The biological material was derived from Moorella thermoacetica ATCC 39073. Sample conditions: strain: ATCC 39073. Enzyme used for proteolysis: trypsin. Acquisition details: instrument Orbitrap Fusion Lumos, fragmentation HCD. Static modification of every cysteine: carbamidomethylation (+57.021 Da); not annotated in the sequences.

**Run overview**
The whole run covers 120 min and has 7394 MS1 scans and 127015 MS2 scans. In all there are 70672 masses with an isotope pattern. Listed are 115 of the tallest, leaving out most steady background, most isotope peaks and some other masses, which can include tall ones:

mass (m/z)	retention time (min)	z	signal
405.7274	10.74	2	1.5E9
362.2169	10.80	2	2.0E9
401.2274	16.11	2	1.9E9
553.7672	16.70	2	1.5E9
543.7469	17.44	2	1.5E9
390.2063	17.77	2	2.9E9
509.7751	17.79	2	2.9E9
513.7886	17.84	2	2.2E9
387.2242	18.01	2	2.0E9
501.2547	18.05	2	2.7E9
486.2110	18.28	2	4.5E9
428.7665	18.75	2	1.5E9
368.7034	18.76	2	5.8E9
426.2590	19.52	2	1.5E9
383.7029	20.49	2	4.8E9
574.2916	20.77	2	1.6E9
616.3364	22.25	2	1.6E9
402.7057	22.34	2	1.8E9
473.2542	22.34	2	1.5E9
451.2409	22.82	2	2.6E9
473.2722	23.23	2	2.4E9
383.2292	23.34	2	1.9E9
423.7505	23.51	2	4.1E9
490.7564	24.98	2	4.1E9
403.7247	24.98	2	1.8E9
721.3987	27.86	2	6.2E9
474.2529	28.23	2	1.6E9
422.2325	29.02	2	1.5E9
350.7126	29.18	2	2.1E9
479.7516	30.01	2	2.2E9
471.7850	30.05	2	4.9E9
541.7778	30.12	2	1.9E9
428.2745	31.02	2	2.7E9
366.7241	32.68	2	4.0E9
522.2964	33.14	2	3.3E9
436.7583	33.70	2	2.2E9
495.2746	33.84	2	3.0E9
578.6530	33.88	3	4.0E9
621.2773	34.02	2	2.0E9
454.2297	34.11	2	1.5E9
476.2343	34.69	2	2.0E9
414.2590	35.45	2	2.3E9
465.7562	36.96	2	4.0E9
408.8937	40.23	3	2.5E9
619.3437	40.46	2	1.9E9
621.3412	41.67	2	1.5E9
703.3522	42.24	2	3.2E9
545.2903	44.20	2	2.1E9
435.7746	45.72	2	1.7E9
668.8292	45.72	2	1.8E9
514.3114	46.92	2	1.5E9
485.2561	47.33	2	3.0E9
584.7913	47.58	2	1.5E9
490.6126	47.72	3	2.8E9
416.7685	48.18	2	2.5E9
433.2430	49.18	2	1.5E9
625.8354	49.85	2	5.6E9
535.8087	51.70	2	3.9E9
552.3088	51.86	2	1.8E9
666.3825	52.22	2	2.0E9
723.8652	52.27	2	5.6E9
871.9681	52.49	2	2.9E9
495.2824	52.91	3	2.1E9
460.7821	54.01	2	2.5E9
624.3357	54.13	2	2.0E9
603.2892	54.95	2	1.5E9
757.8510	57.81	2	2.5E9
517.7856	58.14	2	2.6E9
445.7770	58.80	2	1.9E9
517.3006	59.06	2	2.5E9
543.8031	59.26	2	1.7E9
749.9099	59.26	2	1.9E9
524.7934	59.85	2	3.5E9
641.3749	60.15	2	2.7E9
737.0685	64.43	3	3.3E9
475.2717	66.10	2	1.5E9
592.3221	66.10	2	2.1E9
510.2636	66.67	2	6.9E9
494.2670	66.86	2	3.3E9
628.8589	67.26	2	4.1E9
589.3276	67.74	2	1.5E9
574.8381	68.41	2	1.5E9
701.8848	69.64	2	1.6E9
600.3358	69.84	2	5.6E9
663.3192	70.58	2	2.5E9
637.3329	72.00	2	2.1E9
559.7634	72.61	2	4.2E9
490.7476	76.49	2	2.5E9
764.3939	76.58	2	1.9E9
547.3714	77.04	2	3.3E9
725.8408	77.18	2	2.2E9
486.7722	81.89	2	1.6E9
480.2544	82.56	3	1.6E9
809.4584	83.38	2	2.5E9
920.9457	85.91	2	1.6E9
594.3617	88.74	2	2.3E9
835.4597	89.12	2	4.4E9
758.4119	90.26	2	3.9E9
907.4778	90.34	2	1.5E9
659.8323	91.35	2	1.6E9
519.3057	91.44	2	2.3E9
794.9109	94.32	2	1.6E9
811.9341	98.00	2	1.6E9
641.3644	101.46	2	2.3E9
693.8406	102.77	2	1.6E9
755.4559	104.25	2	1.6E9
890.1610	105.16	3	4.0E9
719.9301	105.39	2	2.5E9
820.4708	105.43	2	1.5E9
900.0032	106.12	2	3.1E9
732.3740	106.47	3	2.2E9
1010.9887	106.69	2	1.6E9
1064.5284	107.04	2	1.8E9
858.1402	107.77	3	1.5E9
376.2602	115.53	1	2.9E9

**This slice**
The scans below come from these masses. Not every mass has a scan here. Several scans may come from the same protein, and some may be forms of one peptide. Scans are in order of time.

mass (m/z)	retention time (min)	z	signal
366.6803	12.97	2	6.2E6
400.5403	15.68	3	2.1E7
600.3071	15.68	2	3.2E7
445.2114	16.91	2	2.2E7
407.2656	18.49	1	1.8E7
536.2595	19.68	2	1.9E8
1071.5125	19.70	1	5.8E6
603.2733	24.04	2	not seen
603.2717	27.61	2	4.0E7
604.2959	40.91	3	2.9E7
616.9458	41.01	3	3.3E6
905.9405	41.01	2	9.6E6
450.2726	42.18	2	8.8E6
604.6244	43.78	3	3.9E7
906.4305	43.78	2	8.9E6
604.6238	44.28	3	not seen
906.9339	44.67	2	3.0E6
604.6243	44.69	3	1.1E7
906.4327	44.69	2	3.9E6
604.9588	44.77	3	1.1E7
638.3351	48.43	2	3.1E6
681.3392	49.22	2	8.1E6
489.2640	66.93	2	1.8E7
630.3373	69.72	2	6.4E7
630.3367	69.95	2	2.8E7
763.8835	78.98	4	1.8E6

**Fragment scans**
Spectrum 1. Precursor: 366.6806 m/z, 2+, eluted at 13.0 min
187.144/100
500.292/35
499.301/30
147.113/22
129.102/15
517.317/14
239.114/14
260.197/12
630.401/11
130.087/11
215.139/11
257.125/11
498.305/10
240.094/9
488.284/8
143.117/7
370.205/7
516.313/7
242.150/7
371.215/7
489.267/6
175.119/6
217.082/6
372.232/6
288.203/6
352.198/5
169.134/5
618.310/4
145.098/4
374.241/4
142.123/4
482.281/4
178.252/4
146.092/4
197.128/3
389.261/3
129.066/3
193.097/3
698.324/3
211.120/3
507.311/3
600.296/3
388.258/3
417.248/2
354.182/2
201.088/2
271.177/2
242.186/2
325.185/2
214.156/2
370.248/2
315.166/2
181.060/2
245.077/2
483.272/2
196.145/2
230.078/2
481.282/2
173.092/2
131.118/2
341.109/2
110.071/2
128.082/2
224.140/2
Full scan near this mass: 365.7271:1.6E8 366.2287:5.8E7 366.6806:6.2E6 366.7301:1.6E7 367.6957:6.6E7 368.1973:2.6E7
Assigned peaks: -
Matches: no reliable match

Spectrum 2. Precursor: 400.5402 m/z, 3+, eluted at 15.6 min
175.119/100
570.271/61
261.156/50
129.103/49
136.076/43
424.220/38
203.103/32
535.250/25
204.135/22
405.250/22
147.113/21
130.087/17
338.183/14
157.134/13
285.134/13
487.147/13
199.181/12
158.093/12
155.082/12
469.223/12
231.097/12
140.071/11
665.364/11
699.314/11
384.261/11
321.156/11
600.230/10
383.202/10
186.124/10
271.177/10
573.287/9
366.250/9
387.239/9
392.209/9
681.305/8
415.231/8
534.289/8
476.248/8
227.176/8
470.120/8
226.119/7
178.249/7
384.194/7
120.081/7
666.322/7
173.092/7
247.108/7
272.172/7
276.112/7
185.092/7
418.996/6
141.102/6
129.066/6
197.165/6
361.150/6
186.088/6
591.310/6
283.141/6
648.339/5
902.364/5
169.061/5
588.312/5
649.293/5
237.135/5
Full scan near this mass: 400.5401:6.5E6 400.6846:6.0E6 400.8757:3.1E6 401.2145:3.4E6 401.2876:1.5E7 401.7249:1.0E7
Assigned peaks: 147.113 y1; 204.135 y2; 261.156 y3; 424.220 y4; 666.322 y7; 405.250 b3; 534.289 b4; 591.310 b5; 648.339 b6; 129.103 y1-H2O; 130.087 y1-NH3; 186.124 y2-H2O; 535.250 y5-NH3; 649.293 y7-NH3; 387.239 b3-H2O; 136.076 imm Y
Matches:
1. KYIEGGQYGGK, 99%
Protein: Putative K(+)-stimulated pyrophosphate-energized sodium pump 1 (hppA1, Q2RIS7)

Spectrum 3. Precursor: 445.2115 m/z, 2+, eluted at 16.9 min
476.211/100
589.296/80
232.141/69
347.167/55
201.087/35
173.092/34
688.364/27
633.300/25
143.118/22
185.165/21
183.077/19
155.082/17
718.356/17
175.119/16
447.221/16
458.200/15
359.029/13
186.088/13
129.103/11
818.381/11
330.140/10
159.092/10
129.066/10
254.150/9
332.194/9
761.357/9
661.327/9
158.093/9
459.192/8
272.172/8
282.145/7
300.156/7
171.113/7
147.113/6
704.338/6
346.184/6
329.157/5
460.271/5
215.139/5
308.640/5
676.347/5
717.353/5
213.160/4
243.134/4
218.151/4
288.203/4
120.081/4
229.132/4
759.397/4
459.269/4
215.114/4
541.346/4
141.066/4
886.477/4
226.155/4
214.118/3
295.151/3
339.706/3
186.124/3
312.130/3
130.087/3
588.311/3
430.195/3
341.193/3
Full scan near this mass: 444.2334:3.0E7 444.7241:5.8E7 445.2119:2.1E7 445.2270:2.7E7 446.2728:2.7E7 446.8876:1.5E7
Assigned peaks: 147.113 y1; 218.151 y2; 332.194 y3; 447.221 y4; 633.300 y5; 704.338 y6; 761.357 y7; 818.381 y8; 129.066 b2; 186.088 b3; 129.103 y1-H2O; 130.087 y1-NH3; 430.195 y4-NH3; 308.640 y5-NH3 2+; 158.093 a3; 159.092 imm W
Matches:
1. AGGAWDNAK, 99%
Protein: Putative K(+)-stimulated pyrophosphate-energized sodium pump 1 (hppA1, Q2RIS7)

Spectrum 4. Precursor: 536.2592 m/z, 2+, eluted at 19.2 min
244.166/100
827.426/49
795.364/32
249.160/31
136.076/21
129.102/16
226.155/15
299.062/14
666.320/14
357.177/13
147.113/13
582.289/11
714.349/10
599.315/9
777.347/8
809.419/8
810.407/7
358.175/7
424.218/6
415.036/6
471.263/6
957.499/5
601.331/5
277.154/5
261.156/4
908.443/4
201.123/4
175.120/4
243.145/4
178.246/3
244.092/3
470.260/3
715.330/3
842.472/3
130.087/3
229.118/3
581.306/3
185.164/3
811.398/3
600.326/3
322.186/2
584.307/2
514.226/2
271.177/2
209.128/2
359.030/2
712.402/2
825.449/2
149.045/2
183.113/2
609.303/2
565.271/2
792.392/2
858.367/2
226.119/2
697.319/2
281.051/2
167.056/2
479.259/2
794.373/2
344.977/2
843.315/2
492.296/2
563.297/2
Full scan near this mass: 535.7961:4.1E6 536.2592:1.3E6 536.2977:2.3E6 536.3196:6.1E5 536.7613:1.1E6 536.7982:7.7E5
Compared with scan 2, this peptide measures about 128.09 Da lighter. Recurring here: that scan's y1, y3, y4 and y7. Moved by the same mass: that scan's b3 to 277.154 (b2 here).
Assigned peaks: 147.113 y1; 261.156 y3; 424.218 y4; 609.303 y6; 666.320 y7; 795.364 y8; 908.443 y9; 277.154 b2; 129.102 y1-H2O; 130.087 y1-NH3; 243.145 y3-H2O; 777.347 y8-H2O; 249.160 a2; 244.092 int(EGG); 357.177 int(IEGG); 136.076 imm Y
Matches:
1. YIEGGQYGGK, 99%
Protein: Putative K(+)-stimulated pyrophosphate-energized sodium pump 1 (hppA1, Q2RIS7)

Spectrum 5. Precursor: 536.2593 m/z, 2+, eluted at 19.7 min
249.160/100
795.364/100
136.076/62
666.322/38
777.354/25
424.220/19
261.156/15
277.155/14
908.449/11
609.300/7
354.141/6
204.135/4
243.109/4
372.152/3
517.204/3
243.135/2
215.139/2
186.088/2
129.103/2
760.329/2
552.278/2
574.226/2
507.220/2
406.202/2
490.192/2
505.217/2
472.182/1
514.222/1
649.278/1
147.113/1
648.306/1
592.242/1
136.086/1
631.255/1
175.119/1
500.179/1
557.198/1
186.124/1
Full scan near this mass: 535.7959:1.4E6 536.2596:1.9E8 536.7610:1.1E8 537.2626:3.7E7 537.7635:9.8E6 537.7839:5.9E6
The same precursor as scan 4 and at about the same time. Recurring here: scan 4's b2, y1, y3, y4, y6, y7, y8 and y9.
Assigned peaks: 147.113 y1; 204.135 y2; 261.156 y3; 424.220 y4; 552.278 y5; 609.300 y6; 666.322 y7; 795.364 y8; 908.449 y9; 277.155 b2; 406.202 b3; 648.306 b6; 129.103 y1-H2O; 186.124 y2-H2O; 777.354 y8-H2O; 249.160 a2; 186.088 int(GQ); 215.139 int(IE-CO); 243.109 int(GGQ); 243.135 int(IE); 372.152 int(EGGQ); 136.076 imm Y
Matches:
1. YIEGGQYGGK, 99%
Protein: Putative K(+)-stimulated pyrophosphate-energized sodium pump 1 (hppA1, Q2RIS7)

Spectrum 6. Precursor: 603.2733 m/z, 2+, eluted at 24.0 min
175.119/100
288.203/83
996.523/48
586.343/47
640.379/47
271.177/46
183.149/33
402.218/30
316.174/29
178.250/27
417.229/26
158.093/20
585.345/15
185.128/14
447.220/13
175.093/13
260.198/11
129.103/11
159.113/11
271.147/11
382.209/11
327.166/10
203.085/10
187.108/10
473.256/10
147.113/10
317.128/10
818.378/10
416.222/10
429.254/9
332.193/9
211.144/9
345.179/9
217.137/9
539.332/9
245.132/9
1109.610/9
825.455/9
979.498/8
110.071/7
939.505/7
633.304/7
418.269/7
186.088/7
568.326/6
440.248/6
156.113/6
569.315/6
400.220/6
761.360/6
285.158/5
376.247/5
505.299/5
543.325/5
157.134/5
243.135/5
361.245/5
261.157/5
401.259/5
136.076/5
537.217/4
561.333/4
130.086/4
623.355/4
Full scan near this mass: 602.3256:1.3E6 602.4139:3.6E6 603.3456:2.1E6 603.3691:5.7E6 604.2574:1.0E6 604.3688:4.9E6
Against scan 3, the neutral mass is about 316.12 Da heavier. Shared peaks include that scan's y1, y3, y4, y5, y7 and y8.
Assigned peaks: 147.113 y1; 332.193 y3; 447.220 y4; 633.304 y5; 761.360 y7; 818.378 y8; 203.085 b2; 317.128 b3; 129.103 y1-H2O; 130.086 y1-NH3
Matches:
1. MANAGGAWDNAK, 90%
Protein: Putative K(+)-stimulated pyrophosphate-energized sodium pump 1 (hppA1, Q2RIS7)

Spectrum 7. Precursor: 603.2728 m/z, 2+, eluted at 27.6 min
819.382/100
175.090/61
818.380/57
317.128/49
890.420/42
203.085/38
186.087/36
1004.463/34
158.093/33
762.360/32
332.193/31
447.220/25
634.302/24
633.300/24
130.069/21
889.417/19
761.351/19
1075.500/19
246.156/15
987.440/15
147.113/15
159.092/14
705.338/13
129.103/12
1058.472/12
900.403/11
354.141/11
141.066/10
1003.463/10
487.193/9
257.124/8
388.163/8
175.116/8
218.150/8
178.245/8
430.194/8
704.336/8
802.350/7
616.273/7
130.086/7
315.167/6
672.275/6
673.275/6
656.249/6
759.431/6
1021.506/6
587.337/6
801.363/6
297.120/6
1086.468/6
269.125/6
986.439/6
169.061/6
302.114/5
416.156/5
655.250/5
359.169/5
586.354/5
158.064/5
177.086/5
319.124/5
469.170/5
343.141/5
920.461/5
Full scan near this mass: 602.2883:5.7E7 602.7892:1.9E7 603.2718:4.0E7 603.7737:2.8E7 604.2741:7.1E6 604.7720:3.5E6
The same precursor as scan 6, but 4 min later. The peaks in common include that scan's b2, b3, y1, y3, y4, y5, y7 and y8.
Assigned peaks: 147.113 y1; 218.150 y2; 332.193 y3; 447.220 y4; 633.300 y5; 704.336 y6; 761.351 y7; 818.380 y8; 889.417 y9; 1003.463 y10; 203.085 b2; 317.128 b3; 388.163 b4; 129.103 y1-H2O; 130.086 y1-NH3; 315.167 y3-NH3; 430.194 y4-NH3; 616.273 y5-NH3; 986.439 y10-NH3; 175.090 a2; 158.093 int(AN-CO); 186.087 int(AN); 257.124 int(ANA); 302.114 int(WD); 416.156 int(WDN); 487.193 int(AWDN); 159.092 imm W
Matches:
1. MANAGGAWDNAK, 99%
Protein: Putative K(+)-stimulated pyrophosphate-energized sodium pump 1 (hppA1, Q2RIS7)

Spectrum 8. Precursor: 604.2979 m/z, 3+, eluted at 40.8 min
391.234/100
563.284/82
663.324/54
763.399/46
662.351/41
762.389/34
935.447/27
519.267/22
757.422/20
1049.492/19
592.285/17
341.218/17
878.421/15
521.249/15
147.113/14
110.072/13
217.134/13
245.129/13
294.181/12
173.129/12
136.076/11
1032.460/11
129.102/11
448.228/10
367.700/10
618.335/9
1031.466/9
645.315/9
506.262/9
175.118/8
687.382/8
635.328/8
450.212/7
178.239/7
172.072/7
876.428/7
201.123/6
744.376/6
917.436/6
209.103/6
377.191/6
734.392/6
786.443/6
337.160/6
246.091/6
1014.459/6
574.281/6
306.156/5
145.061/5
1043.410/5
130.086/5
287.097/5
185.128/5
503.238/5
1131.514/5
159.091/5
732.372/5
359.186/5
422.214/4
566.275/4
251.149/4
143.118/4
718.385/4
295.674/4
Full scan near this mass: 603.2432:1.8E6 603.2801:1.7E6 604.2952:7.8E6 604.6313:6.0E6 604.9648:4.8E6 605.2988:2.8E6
Assigned peaks: 147.113 y1; 294.181 y2; 391.234 y3; 506.262 y4; 563.284 y5; 662.351 y6; 763.399 y7; 878.421 y8; 935.447 y9; 1049.492 y10; 145.061 b2; 450.212 b5; 521.249 b6; 592.285 b7; 663.324 b8; 762.389 b9; 876.428 b10; 129.102 y1-H2O; 130.086 y1-NH3; 917.436 y9-H2O; 1032.460 y10-NH3; 566.275 y11-NH3 2+; 503.238 b6-H2O; 645.315 b8-H2O; 744.376 b9-H2O; 1031.466 b12-NH3; 1131.514 b13-H2O; 422.214 a5; 635.328 a8; 734.392 a9; 172.072 int(NG); 173.129 int(TV-CO); 201.123 int(TV); 209.103 int(AH); 217.134 int(PF-CO); 245.129 int(PF); 287.097 int(NGD); 306.156 int(PAH); 377.191 int(PAHA); 448.228 int(PAHAA); 519.267 int(PAHAAA); 110.072 imm H
Matches:
1. GSPAHAAAVNGDTVGDPFK, 99%
Protein: Putative K(+)-stimulated pyrophosphate-energized sodium pump 1 (hppA1, Q2RIS7)

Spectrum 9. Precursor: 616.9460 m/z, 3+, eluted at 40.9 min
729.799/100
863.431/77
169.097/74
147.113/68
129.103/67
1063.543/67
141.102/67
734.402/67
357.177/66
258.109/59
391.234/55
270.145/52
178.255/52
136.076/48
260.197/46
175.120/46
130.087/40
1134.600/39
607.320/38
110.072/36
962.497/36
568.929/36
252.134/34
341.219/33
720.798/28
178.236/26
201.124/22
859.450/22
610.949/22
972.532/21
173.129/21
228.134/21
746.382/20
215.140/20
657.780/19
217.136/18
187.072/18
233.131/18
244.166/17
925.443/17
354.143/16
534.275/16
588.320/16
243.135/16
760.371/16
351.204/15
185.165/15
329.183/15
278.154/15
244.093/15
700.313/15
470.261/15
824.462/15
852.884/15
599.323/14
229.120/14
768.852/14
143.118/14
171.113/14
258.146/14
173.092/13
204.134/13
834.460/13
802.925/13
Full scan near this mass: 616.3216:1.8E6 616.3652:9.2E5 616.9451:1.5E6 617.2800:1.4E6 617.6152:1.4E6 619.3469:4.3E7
Assigned peaks: 147.113 y1; 391.234 y3; 700.313 y14 2+; 852.884 y17 2+; 568.929 y17 3+; 729.799 b16 2+; 129.103 y1-H2O; 130.087 y1-NH3; 720.798 b16-H2O 2+; 258.146 int(TVG); 110.072 imm H
Matches:
1. GSPAHAAAVNGDTVGDPFK and a calcium ion in place of two protons (+37.947 Da), position not fixed by the fragments, 40%
2. none of these, 60%
Protein: Putative K(+)-stimulated pyrophosphate-energized sodium pump 1 (hppA1, Q2RIS7), if the peptide is right

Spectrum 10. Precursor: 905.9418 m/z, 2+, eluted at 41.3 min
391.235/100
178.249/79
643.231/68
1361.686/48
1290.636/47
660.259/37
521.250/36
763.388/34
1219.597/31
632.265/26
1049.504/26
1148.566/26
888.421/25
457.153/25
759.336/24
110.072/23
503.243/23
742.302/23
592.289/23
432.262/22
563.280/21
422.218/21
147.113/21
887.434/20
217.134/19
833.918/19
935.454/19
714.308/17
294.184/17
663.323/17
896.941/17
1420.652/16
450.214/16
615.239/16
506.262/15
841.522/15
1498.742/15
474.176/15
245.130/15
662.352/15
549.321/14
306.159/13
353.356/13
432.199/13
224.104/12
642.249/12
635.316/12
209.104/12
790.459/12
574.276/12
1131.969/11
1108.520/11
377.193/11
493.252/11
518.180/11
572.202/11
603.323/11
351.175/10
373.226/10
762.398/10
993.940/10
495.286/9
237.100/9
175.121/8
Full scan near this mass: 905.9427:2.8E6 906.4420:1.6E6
The same neutral mass as scan 8, at another charge. Shared peaks include scan 8's y2, y3, y4, y5, y6, y7, y9 and y10.
Assigned peaks: 147.113 y1; 294.184 y2; 391.235 y3; 506.262 y4; 563.280 y5; 662.352 y6; 763.388 y7; 935.454 y9; 1049.504 y10; 1148.566 y11; 1219.597 y12; 1290.636 y13; 1361.686 y14; 1498.742 y15; 833.918 y17 2+; 450.214 b5; 521.250 b6; 592.289 b7; 663.323 b8; 762.398 b9; 1420.652 b16; 373.226 y3-H2O; 224.104 b3-H2O; 432.199 b5-H2O; 503.243 b6-H2O; 574.276 b7-H2O; 422.218 a5; 493.252 a6; 896.941 p-H2O 2+; 209.104 int(AH); 217.134 int(PF-CO); 245.130 int(PF); 306.159 int(PAH); 377.193 int(PAHA); 110.072 imm H
Matches:
1. GSPAHAAAVNGDTVGDPFK, 99%
Protein: Putative K(+)-stimulated pyrophosphate-energized sodium pump 1 (hppA1, Q2RIS7)

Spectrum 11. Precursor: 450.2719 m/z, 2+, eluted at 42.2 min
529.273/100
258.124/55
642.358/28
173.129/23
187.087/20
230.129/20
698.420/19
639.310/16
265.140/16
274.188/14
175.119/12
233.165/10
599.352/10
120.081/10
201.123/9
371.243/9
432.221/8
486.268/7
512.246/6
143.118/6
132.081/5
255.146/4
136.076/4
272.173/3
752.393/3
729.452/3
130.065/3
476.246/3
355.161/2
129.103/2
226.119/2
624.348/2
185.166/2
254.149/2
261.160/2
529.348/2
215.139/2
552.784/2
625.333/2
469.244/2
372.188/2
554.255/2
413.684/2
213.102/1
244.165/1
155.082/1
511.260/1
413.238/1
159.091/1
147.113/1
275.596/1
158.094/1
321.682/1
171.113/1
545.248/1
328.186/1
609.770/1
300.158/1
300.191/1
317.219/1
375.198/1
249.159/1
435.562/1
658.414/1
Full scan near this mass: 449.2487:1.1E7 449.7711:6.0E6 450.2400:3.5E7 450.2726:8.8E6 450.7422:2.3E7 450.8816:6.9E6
Assigned peaks: -
Matches: no reliable match
Seems to contain ions of: TVVLDVPR (2+), giving 175.119 y1; 201.123 b2; 272.173 y2; 300.191 b3; 371.243 y3; 486.268 y4; 599.352 y5; 698.420 y6

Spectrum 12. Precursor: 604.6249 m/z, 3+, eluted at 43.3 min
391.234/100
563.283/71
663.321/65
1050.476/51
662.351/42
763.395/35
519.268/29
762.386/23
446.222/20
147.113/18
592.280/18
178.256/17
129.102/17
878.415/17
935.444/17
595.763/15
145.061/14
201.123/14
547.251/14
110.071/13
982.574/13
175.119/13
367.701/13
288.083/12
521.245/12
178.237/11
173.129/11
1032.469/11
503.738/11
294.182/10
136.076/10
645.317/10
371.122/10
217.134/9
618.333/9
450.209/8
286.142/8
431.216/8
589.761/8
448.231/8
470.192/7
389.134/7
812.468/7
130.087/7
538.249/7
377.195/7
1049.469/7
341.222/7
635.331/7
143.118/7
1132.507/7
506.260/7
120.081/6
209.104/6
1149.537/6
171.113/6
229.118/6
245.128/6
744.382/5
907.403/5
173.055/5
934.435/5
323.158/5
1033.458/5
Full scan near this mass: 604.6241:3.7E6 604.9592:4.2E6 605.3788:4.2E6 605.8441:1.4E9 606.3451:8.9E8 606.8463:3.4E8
Relative to scan 8, this peptide measures about 0.98 Da heavier. The peaks in common include that scan's y2, y3, y4, y5, y6, y7, y8 and y9. Shifted by that mass: that scan's y10 to 1050.476.
Assigned peaks: 147.113 y1; 294.182 y2; 391.234 y3; 506.260 y4; 563.283 y5; 662.351 y6; 763.395 y7; 878.415 y8; 935.444 y9; 1050.476 y10; 1149.537 y11; 145.061 b2; 450.209 b5; 521.245 b6; 592.280 b7; 663.321 b8; 762.386 b9; 934.435 b11; 1049.469 b12; 129.102 y1-H2O; 130.087 y1-NH3; 1032.469 y10-H2O; 1033.458 y10-NH3; 645.317 b8-H2O; 323.158 b8-H2O 2+; 744.382 b9-H2O; 1132.507 b13-H2O; 143.118 int(AV-CO); 171.113 int(AV); 173.055 int(N(deam)G); 173.129 int(TV-CO); 201.123 int(TV); 209.104 int(AH); 217.134 int(PF-CO); 245.128 int(PF); 286.142 int(AVN(deam)); 288.083 int(N(deam)GD); 377.195 int(PAHA); 448.231 int(PAHAA); 519.268 int(PAHAAA); 110.071 imm H; 120.081 imm F
Matches:
1. GSPAHAAAVN(deam)GDTVGDPFK, 99%
Protein: Putative K(+)-stimulated pyrophosphate-energized sodium pump 1 (hppA1, Q2RIS7)

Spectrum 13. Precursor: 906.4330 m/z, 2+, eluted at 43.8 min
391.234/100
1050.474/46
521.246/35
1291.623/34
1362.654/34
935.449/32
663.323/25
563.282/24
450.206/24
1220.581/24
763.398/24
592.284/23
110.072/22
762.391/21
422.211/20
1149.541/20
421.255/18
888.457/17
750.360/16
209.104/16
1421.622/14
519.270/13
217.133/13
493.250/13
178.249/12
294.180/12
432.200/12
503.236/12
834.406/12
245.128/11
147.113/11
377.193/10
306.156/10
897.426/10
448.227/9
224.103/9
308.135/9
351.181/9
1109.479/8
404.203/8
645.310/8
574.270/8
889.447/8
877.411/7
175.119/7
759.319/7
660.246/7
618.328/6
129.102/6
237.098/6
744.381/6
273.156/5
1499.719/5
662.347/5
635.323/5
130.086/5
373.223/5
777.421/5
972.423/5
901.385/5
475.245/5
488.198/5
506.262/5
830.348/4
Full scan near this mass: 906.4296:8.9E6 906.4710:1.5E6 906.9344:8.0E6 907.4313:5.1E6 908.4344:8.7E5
Same neutral mass as scan 12, in a different charge state. Shared peaks include that scan's y3, y4, y5, y6, y7, y9, y10 and y11.
Assigned peaks: 147.113 y1; 294.180 y2; 391.234 y3; 506.262 y4; 563.282 y5; 662.347 y6; 763.398 y7; 935.449 y9; 1050.474 y10; 1149.541 y11; 1220.581 y12; 1291.623 y13; 1362.654 y14; 1499.719 y15; 750.360 y15 2+; 834.406 y17 2+; 450.206 b5; 521.246 b6; 592.284 b7; 663.323 b8; 762.391 b9; 877.411 b10; 1421.622 b16; 129.102 y1-H2O; 130.086 y1-NH3; 373.223 y3-H2O; 224.103 b3-H2O; 432.200 b5-H2O; 503.236 b6-H2O; 574.270 b7-H2O; 645.310 b8-H2O; 744.381 b9-H2O; 422.211 a5; 493.250 a6; 635.323 a8; 897.426 p-H2O 2+; 209.104 int(AH); 217.133 int(PF-CO); 245.128 int(PF); 306.156 int(PAH); 351.181 int(AHAA); 377.193 int(PAHA); 448.227 int(PAHAA); 519.270 int(PAHAAA); 110.072 imm H
Matches:
1. GSPAHAAAVN(deam)GDTVGDPFK, 99%
Protein: Putative K(+)-stimulated pyrophosphate-energized sodium pump 1 (hppA1, Q2RIS7)

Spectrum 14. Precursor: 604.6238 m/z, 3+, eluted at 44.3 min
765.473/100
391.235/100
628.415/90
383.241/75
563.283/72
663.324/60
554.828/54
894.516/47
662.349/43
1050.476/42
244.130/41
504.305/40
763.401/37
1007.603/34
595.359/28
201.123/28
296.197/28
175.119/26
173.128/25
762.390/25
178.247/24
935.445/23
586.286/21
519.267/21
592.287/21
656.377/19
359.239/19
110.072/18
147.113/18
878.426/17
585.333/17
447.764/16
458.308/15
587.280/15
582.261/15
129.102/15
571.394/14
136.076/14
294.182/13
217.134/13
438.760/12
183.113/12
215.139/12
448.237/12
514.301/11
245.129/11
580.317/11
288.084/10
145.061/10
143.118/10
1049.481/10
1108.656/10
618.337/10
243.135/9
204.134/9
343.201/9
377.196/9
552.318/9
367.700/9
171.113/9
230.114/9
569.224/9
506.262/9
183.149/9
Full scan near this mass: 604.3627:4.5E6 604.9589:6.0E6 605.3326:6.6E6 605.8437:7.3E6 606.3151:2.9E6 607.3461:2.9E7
Same neutral mass as scan 13, at another charge and at about the same time. Recurring here: scan 13's y2, y3, y4, y5, y6, y7, y9 and y10.
Assigned peaks: 147.113 y1; 294.182 y2; 391.235 y3; 506.262 y4; 563.283 y5; 662.349 y6; 763.401 y7; 878.426 y8; 935.445 y9; 1050.476 y10; 145.061 b2; 592.287 b7; 663.324 b8; 762.390 b9; 129.102 y1-H2O; 288.084 int(N(deam)GD); 377.196 int(PAHA); 519.267 int(PAHAAA); 110.072 imm H
Matches:
1. GSPAHAAAVN(deam)GDTVGDPFK, 99%
Protein: Putative K(+)-stimulated pyrophosphate-energized sodium pump 1 (hppA1, Q2RIS7)

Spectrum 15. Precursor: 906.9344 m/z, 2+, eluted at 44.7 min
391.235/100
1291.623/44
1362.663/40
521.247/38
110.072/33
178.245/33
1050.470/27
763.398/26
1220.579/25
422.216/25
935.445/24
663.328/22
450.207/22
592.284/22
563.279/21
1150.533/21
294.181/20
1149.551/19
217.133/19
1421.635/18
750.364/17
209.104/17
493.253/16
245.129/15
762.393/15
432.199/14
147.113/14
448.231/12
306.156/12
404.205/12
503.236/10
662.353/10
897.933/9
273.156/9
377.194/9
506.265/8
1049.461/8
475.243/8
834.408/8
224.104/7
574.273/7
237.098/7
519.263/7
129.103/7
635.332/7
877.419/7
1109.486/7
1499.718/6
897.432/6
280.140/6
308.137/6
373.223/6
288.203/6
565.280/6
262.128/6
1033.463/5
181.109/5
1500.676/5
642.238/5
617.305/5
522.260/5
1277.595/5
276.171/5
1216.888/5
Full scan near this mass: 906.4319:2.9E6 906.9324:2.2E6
Assigned peaks: 147.113 y1; 294.181 y2; 391.235 y3; 506.265 y4; 563.279 y5; 662.353 y6; 763.398 y7; 935.445 y9; 1050.470 y10; 1149.551 y11; 1220.579 y12; 1291.623 y13; 1362.663 y14; 1499.718 y15; 750.364 y15 2+; 834.408 y17 2+; 450.207 b5; 521.247 b6; 592.284 b7; 663.328 b8; 762.393 b9; 877.419 b10; 1049.461 b12; 1150.533 b13; 1421.635 b16; 129.103 y1-H2O; 276.171 y2-H2O; 373.223 y3-H2O; 1033.463 y10-NH3; 224.104 b3-H2O; 432.199 b5-H2O; 503.236 b6-H2O; 574.273 b7-H2O; 1500.676 b17-H2O; 422.216 a5; 493.253 a6; 635.332 a8; 897.432 p-H2O 2+; 897.933 p-NH3 2+; 181.109 int(AH-CO); 209.104 int(AH); 217.133 int(PF-CO); 245.129 int(PF); 280.140 int(AHA); 306.156 int(PAH); 377.194 int(PAHA); 448.231 int(PAHAA); 110.072 imm H
Matches:
1. GSPAHAAAVN(deam)GDTVGDPFK selected as M+1, 90%
Protein: Putative K(+)-stimulated pyrophosphate-energized sodium pump 1 (hppA1, Q2RIS7)

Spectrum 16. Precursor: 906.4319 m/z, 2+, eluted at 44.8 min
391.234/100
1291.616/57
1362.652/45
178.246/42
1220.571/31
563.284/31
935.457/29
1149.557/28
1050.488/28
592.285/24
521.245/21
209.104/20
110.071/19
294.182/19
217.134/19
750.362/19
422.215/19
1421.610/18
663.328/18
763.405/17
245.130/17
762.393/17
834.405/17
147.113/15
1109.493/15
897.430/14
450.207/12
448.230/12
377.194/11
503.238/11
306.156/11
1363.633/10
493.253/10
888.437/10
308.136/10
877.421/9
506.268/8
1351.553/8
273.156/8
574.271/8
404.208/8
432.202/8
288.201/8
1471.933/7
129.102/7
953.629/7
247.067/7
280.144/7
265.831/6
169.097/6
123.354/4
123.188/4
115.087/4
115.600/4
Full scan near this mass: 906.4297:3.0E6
The same neutral mass as scan 14, in a different charge state and at about the same time. The peaks in common include scan 14's y1, y2, y3, y4, y5, y7, y9 and y10.
Assigned peaks: 147.113 y1; 294.182 y2; 391.234 y3; 506.268 y4; 563.284 y5; 763.405 y7; 935.457 y9; 1050.488 y10; 1149.557 y11; 1220.571 y12; 1291.616 y13; 1362.652 y14; 750.362 y15 2+; 834.405 y17 2+; 450.207 b5; 521.245 b6; 592.285 b7; 663.328 b8; 762.393 b9; 877.421 b10; 1421.610 b16; 129.102 y1-H2O; 432.202 b5-H2O; 503.238 b6-H2O; 574.271 b7-H2O; 422.215 a5; 493.253 a6; 897.430 p-H2O 2+; 169.097 int(PA); 209.104 int(AH); 217.134 int(PF-CO); 245.130 int(PF); 306.156 int(PAH); 377.194 int(PAHA); 448.230 int(PAHAA); 110.071 imm H
Matches:
1. GSPAHAAAVN(deam)GDTVGDPFK, 99%
Protein: Putative K(+)-stimulated pyrophosphate-energized sodium pump 1 (hppA1, Q2RIS7)

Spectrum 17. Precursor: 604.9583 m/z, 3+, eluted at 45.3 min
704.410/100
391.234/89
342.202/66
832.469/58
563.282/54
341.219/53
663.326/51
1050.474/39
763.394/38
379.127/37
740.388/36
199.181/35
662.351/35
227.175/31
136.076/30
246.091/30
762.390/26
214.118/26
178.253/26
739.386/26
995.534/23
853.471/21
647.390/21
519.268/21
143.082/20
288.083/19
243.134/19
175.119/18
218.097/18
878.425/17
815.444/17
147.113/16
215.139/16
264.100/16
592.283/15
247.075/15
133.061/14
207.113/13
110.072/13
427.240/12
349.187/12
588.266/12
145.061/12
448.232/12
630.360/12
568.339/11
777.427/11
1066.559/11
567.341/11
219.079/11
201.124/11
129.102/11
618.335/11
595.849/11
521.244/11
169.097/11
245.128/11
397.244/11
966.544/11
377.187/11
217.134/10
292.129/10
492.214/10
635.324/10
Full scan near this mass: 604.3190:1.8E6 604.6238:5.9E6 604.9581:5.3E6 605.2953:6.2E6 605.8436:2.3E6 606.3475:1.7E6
Assigned peaks: 147.113 y1; 391.234 y3; 563.282 y5; 662.351 y6; 763.394 y7; 878.425 y8; 1050.474 y10; 145.061 b2; 521.244 b6; 592.283 b7; 663.326 b8; 762.390 b9; 129.102 y1-H2O; 214.118 a3; 635.324 a8; 288.083 int(N(deam)GD); 448.232 int(PAHAA); 519.268 int(PAHAAA); 110.072 imm H
Matches:
1. GSPAHAAAVN(deam)GDTVGDPFK selected as M+1, 90%
Protein: Putative K(+)-stimulated pyrophosphate-energized sodium pump 1 (hppA1, Q2RIS7)

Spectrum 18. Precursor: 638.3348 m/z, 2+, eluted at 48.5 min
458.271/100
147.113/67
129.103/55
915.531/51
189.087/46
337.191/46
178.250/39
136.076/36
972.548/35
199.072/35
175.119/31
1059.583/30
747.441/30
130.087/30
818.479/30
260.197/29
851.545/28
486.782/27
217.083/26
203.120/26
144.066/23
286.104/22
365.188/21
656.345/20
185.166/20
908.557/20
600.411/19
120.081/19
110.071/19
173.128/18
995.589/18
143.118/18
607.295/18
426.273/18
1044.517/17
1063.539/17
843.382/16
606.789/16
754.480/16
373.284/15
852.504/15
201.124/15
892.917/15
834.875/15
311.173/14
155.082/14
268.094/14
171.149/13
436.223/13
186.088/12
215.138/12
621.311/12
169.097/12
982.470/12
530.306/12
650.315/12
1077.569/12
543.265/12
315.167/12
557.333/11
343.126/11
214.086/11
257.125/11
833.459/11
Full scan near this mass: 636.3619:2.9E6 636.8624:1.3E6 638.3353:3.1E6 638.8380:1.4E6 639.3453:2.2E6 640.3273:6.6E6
Assigned peaks: 147.113 y1; 260.197 y2; 373.284 y3; 600.411 y5; 747.441 y6; 818.479 y7; 915.531 y8; 458.271 y8 2+; 972.548 y9; 486.782 y9 2+; 1059.583 y10; 530.306 y10 2+; 217.083 b2; 129.103 y1-H2O; 130.087 y1-NH3; 754.480 y7-CH4SO; 426.273 y8-CH4SO 2+; 908.557 y9-CH4SO; 995.589 y10-CH4SO; 199.072 b2-H2O; 286.104 b3-H2O; 343.126 b4-H2O; 189.087 a2; 155.082 int(GP); 169.097 int(PA); 656.345 int(PAM(ox)NIL)
Matches:
1. DTSGPAM(ox)NILIK, 99%
Protein: Putative K(+)-stimulated pyrophosphate-energized sodium pump 1 (hppA1, Q2RIS7)

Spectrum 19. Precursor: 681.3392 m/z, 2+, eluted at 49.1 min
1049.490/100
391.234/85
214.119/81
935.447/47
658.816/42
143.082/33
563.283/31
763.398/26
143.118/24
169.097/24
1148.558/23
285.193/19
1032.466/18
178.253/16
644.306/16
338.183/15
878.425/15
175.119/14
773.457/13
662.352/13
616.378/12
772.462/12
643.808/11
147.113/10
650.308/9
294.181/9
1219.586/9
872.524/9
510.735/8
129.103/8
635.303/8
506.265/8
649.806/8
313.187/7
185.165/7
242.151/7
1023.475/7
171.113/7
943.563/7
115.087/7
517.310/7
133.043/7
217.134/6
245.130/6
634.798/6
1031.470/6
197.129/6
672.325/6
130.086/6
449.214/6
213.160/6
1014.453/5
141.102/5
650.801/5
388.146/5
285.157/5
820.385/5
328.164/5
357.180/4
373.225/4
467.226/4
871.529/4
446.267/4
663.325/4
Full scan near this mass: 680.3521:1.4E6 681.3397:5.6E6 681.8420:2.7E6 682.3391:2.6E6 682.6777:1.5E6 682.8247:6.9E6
Relative to scan 10, this peptide measures about 449.21 Da lighter. The peaks in common include that scan's y4, y5, y6, y7, y9, y10, y11 and y12. Moved by the same mass: scan 10's b7 to 143.082 (b2 here), b8 to 214.119 (b3 here), b9 to 313.187 (b4 here).
Assigned peaks: 147.113 y1; 294.181 y2; 391.234 y3; 506.265 y4; 563.283 y5; 662.352 y6; 763.398 y7; 878.425 y8; 935.447 y9; 1049.490 y10; 1148.558 y11; 1219.586 y12; 143.082 b2; 214.119 b3; 313.187 b4; 129.103 y1-H2O; 130.086 y1-NH3; 373.225 y3-H2O; 1032.466 y10-NH3; 467.226 b6-NH3; 115.087 a2; 285.193 a4; 143.118 int(AV-CO); 171.113 int(AV); 217.134 int(PF-CO); 242.151 int(AAV); 245.130 int(PF); 285.157 int(AVN); 388.146 int(NGDT)
Matches:
1. AAAVNGDTVGDPFK, 99%
Protein: Putative K(+)-stimulated pyrophosphate-energized sodium pump 1 (hppA1, Q2RIS7)

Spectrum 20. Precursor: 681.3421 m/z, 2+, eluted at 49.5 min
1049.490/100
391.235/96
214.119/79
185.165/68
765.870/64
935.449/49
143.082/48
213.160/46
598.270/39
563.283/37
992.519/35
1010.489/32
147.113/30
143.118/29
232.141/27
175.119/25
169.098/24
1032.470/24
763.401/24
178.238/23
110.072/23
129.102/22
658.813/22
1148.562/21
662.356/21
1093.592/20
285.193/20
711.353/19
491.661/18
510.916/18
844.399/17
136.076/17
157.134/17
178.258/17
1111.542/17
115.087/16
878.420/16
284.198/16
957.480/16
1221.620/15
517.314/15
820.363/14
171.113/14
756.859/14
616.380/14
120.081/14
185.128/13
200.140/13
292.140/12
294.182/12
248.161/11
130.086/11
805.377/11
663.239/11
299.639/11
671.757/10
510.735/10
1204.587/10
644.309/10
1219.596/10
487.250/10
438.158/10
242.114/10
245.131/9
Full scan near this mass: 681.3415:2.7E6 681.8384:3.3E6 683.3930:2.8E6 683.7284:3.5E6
The same precursor as scan 19 and at about the same time. Recurring here: that scan's y5, y6, y7, y8, y9, y10, y11 and y12.
Assigned peaks: 147.113 y1; 294.182 y2; 391.235 y3; 563.283 y5; 662.356 y6; 763.401 y7; 878.420 y8; 935.449 y9; 1049.490 y10; 1148.562 y11; 1219.596 y12; 143.082 b2; 214.119 b3; 129.102 y1-H2O; 130.086 y1-NH3; 1032.470 y10-NH3; 115.087 a2; 120.081 imm F
Matches:
1. AAAVNGDTVGDPFK, 99%
Protein: Putative K(+)-stimulated pyrophosphate-energized sodium pump 1 (hppA1, Q2RIS7)

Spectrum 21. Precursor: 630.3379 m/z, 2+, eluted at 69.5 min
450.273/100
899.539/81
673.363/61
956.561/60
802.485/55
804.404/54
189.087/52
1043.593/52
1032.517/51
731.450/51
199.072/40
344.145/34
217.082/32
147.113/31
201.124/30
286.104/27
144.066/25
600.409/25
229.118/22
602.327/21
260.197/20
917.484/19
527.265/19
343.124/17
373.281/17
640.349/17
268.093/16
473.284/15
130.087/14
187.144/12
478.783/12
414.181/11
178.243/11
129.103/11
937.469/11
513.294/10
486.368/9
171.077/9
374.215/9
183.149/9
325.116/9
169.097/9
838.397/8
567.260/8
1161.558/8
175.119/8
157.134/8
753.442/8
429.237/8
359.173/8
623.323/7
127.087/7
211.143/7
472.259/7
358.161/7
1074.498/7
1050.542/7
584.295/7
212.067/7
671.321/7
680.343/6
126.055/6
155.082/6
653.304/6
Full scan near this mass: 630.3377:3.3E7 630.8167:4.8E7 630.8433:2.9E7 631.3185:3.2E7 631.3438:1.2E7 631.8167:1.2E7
Relative to scan 18, this peptide measures about 15.99 Da lighter. Recurring here: that scan's b2, y1, y2, y3 and y5. Moved by the same mass, divided by the ion's charge: scan 18's y6 to 731.450, y7 to 802.485, y8 to 899.539, y8 2+ to 450.273, y9 to 956.561.
Assigned peaks: 147.113 y1; 260.197 y2; 373.281 y3; 486.368 y4; 600.409 y5; 731.450 y6; 802.485 y7; 899.539 y8; 450.273 y8 2+; 956.561 y9; 478.783 y9 2+; 1043.593 y10; 217.082 b2; 129.103 y1-H2O; 130.087 y1-NH3; 513.294 y10-H2O 2+; 199.072 b2-H2O; 286.104 b3-H2O; 343.124 b4-H2O; 189.087 a2; 127.087 int(GP-CO); 155.082 int(GP); 169.097 int(PA); 359.173 int(MNI); 414.181 int(PAMN); 472.259 int(MNIL); 527.265 int(PAMNI); 640.349 int(PAMNIL)
Matches:
1. DTSGPAMNILIK, 99%
Protein: Putative K(+)-stimulated pyrophosphate-energized sodium pump 1 (hppA1, Q2RIS7)
Looks chimeric with: VEDLMAEVAAGR (2+), giving 175.119 y1; 229.118 b2; 344.145 b3; 374.215 y4; 473.284 y5; 602.327 y6; 673.363 y7; 804.404 y8; 917.484 y9; 1032.517 y10; 1161.558 y11

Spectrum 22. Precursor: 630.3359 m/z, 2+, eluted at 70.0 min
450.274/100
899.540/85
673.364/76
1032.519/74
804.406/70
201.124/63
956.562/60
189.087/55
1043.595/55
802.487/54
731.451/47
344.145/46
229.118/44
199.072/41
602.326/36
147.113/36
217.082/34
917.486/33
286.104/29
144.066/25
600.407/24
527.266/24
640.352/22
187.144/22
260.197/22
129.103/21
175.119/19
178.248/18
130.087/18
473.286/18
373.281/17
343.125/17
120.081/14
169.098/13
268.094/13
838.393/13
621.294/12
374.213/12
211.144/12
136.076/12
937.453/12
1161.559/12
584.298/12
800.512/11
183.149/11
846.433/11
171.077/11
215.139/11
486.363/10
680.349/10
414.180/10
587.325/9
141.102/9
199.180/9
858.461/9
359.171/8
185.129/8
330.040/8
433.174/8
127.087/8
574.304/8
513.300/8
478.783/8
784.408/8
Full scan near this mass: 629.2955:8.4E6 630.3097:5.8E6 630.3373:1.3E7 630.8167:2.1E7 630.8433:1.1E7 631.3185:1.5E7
Same precursor as scan 21 and at about the same time. The peaks in common include that scan's y5, y6, y7, y8, y8 2+, y9, y9 2+ and y10.
Assigned peaks: 147.113 y1; 260.197 y2; 373.281 y3; 486.363 y4; 600.407 y5; 731.451 y6; 802.487 y7; 899.540 y8; 450.274 y8 2+; 956.562 y9; 478.783 y9 2+; 1043.595 y10; 217.082 b2; 129.103 y1-H2O; 130.087 y1-NH3; 513.300 y10-H2O 2+; 199.072 b2-H2O; 286.104 b3-H2O; 343.125 b4-H2O; 189.087 a2; 141.102 int(PA-CO); 169.098 int(PA); 414.180 int(PAMN); 527.266 int(PAMNI); 640.352 int(PAMNIL)
Matches:
1. DTSGPAMNILIK, 99%
Protein: Putative K(+)-stimulated pyrophosphate-energized sodium pump 1 (hppA1, Q2RIS7)
Looks chimeric with: VEDLMAEVAAGR (2+), giving 175.119 y1; 229.118 b2; 344.145 b3; 374.213 y4; 473.286 y5; 602.326 y6; 673.364 y7; 804.406 y8; 917.486 y9; 1032.519 y10; 1161.559 y11

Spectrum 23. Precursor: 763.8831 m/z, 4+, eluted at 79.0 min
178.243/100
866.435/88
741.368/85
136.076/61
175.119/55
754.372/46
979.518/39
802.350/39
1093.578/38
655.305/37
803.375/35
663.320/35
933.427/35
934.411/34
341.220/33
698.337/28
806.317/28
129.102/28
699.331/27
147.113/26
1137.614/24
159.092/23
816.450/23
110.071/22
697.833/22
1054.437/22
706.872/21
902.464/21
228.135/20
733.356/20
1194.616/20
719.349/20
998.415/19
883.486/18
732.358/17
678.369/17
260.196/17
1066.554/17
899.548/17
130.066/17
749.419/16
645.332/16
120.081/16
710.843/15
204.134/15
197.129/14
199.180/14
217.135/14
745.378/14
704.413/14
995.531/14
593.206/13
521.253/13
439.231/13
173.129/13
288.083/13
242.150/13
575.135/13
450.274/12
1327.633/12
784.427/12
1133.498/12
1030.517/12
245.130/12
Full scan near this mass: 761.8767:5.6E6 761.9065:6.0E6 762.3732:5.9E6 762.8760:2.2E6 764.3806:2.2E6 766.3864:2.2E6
Against scan 12, this peptide measures about 1240.65 Da heavier. The peaks in common include that scan's b6, b8 and y1.
Assigned peaks: 147.113 y1; 260.196 y2; 899.548 y8; 450.274 y8 2+; 816.450 y15 2+; 902.464 y17 2+; 521.253 b6; 663.320 b8; 129.102 y1-H2O; 1133.498 b13-NH3; 110.071 imm H; 120.081 imm F
Matches:
1. GSPAHAAAVN(deam)GDTVGDPFKDTSGPAMNILIK, 60%
2. none of these, 40%
Protein: Putative K(+)-stimulated pyrophosphate-energized sodium pump 1 (hppA1, Q2RIS7), if the peptide is right

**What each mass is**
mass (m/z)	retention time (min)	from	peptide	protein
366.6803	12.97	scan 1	unassigned	-
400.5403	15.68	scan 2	KYIEGGQYGGK	hppA1
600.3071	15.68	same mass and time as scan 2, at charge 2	KYIEGGQYGGK	hppA1
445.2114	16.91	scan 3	AGGAWDNAK	hppA1
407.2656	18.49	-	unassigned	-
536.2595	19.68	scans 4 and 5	YIEGGQYGGK	hppA1
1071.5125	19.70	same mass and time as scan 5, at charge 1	YIEGGQYGGK	hppA1
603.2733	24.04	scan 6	MANAGGAWDNAK	hppA1
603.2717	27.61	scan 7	MANAGGAWDNAK	hppA1
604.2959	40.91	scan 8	GSPAHAAAVNGDTVGDPFK	hppA1
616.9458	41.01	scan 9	GSPAHAAAVNGDTVGDPFK, carrying a calcium ion in place of two protons (+37.947 Da) at an undetermined site (only a guess)	hppA1, if the peptide is right
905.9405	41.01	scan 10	GSPAHAAAVNGDTVGDPFK	hppA1
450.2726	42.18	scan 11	unassigned	-
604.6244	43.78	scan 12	GSPAHAAAVN(deam)GDTVGDPFK	hppA1
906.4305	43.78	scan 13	GSPAHAAAVN(deam)GDTVGDPFK	hppA1
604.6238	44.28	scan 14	GSPAHAAAVN(deam)GDTVGDPFK	hppA1
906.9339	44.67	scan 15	GSPAHAAAVN(deam)GDTVGDPFK selected as M+1	hppA1
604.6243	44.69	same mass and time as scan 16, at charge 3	GSPAHAAAVN(deam)GDTVGDPFK	hppA1
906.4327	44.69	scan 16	GSPAHAAAVN(deam)GDTVGDPFK	hppA1
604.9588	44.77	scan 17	GSPAHAAAVN(deam)GDTVGDPFK selected as M+1	hppA1
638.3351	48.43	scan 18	DTSGPAM(ox)NILIK	hppA1
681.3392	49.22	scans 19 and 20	AAAVNGDTVGDPFK	hppA1
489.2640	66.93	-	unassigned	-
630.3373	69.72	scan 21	DTSGPAMNILIK	hppA1
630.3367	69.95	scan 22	DTSGPAMNILIK	hppA1
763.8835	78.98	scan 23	GSPAHAAAVN(deam)GDTVGDPFKDTSGPAMNILIK (uncertain)	hppA1, if the peptide is right

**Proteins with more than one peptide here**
- Scans 2, 3, 4, 5, 6, 7, 8, 10, 12, 13, 14, 15, 16, 17, 18, 19, 20, 21 and 22: 7 peptides of Putative K(+)-stimulated pyrophosphate-energized sodium pump 1 (hppA1, Q2RIS7). These scans cover residues 603-656 of its 672 residues. Scans 9 and 23 may belong here too.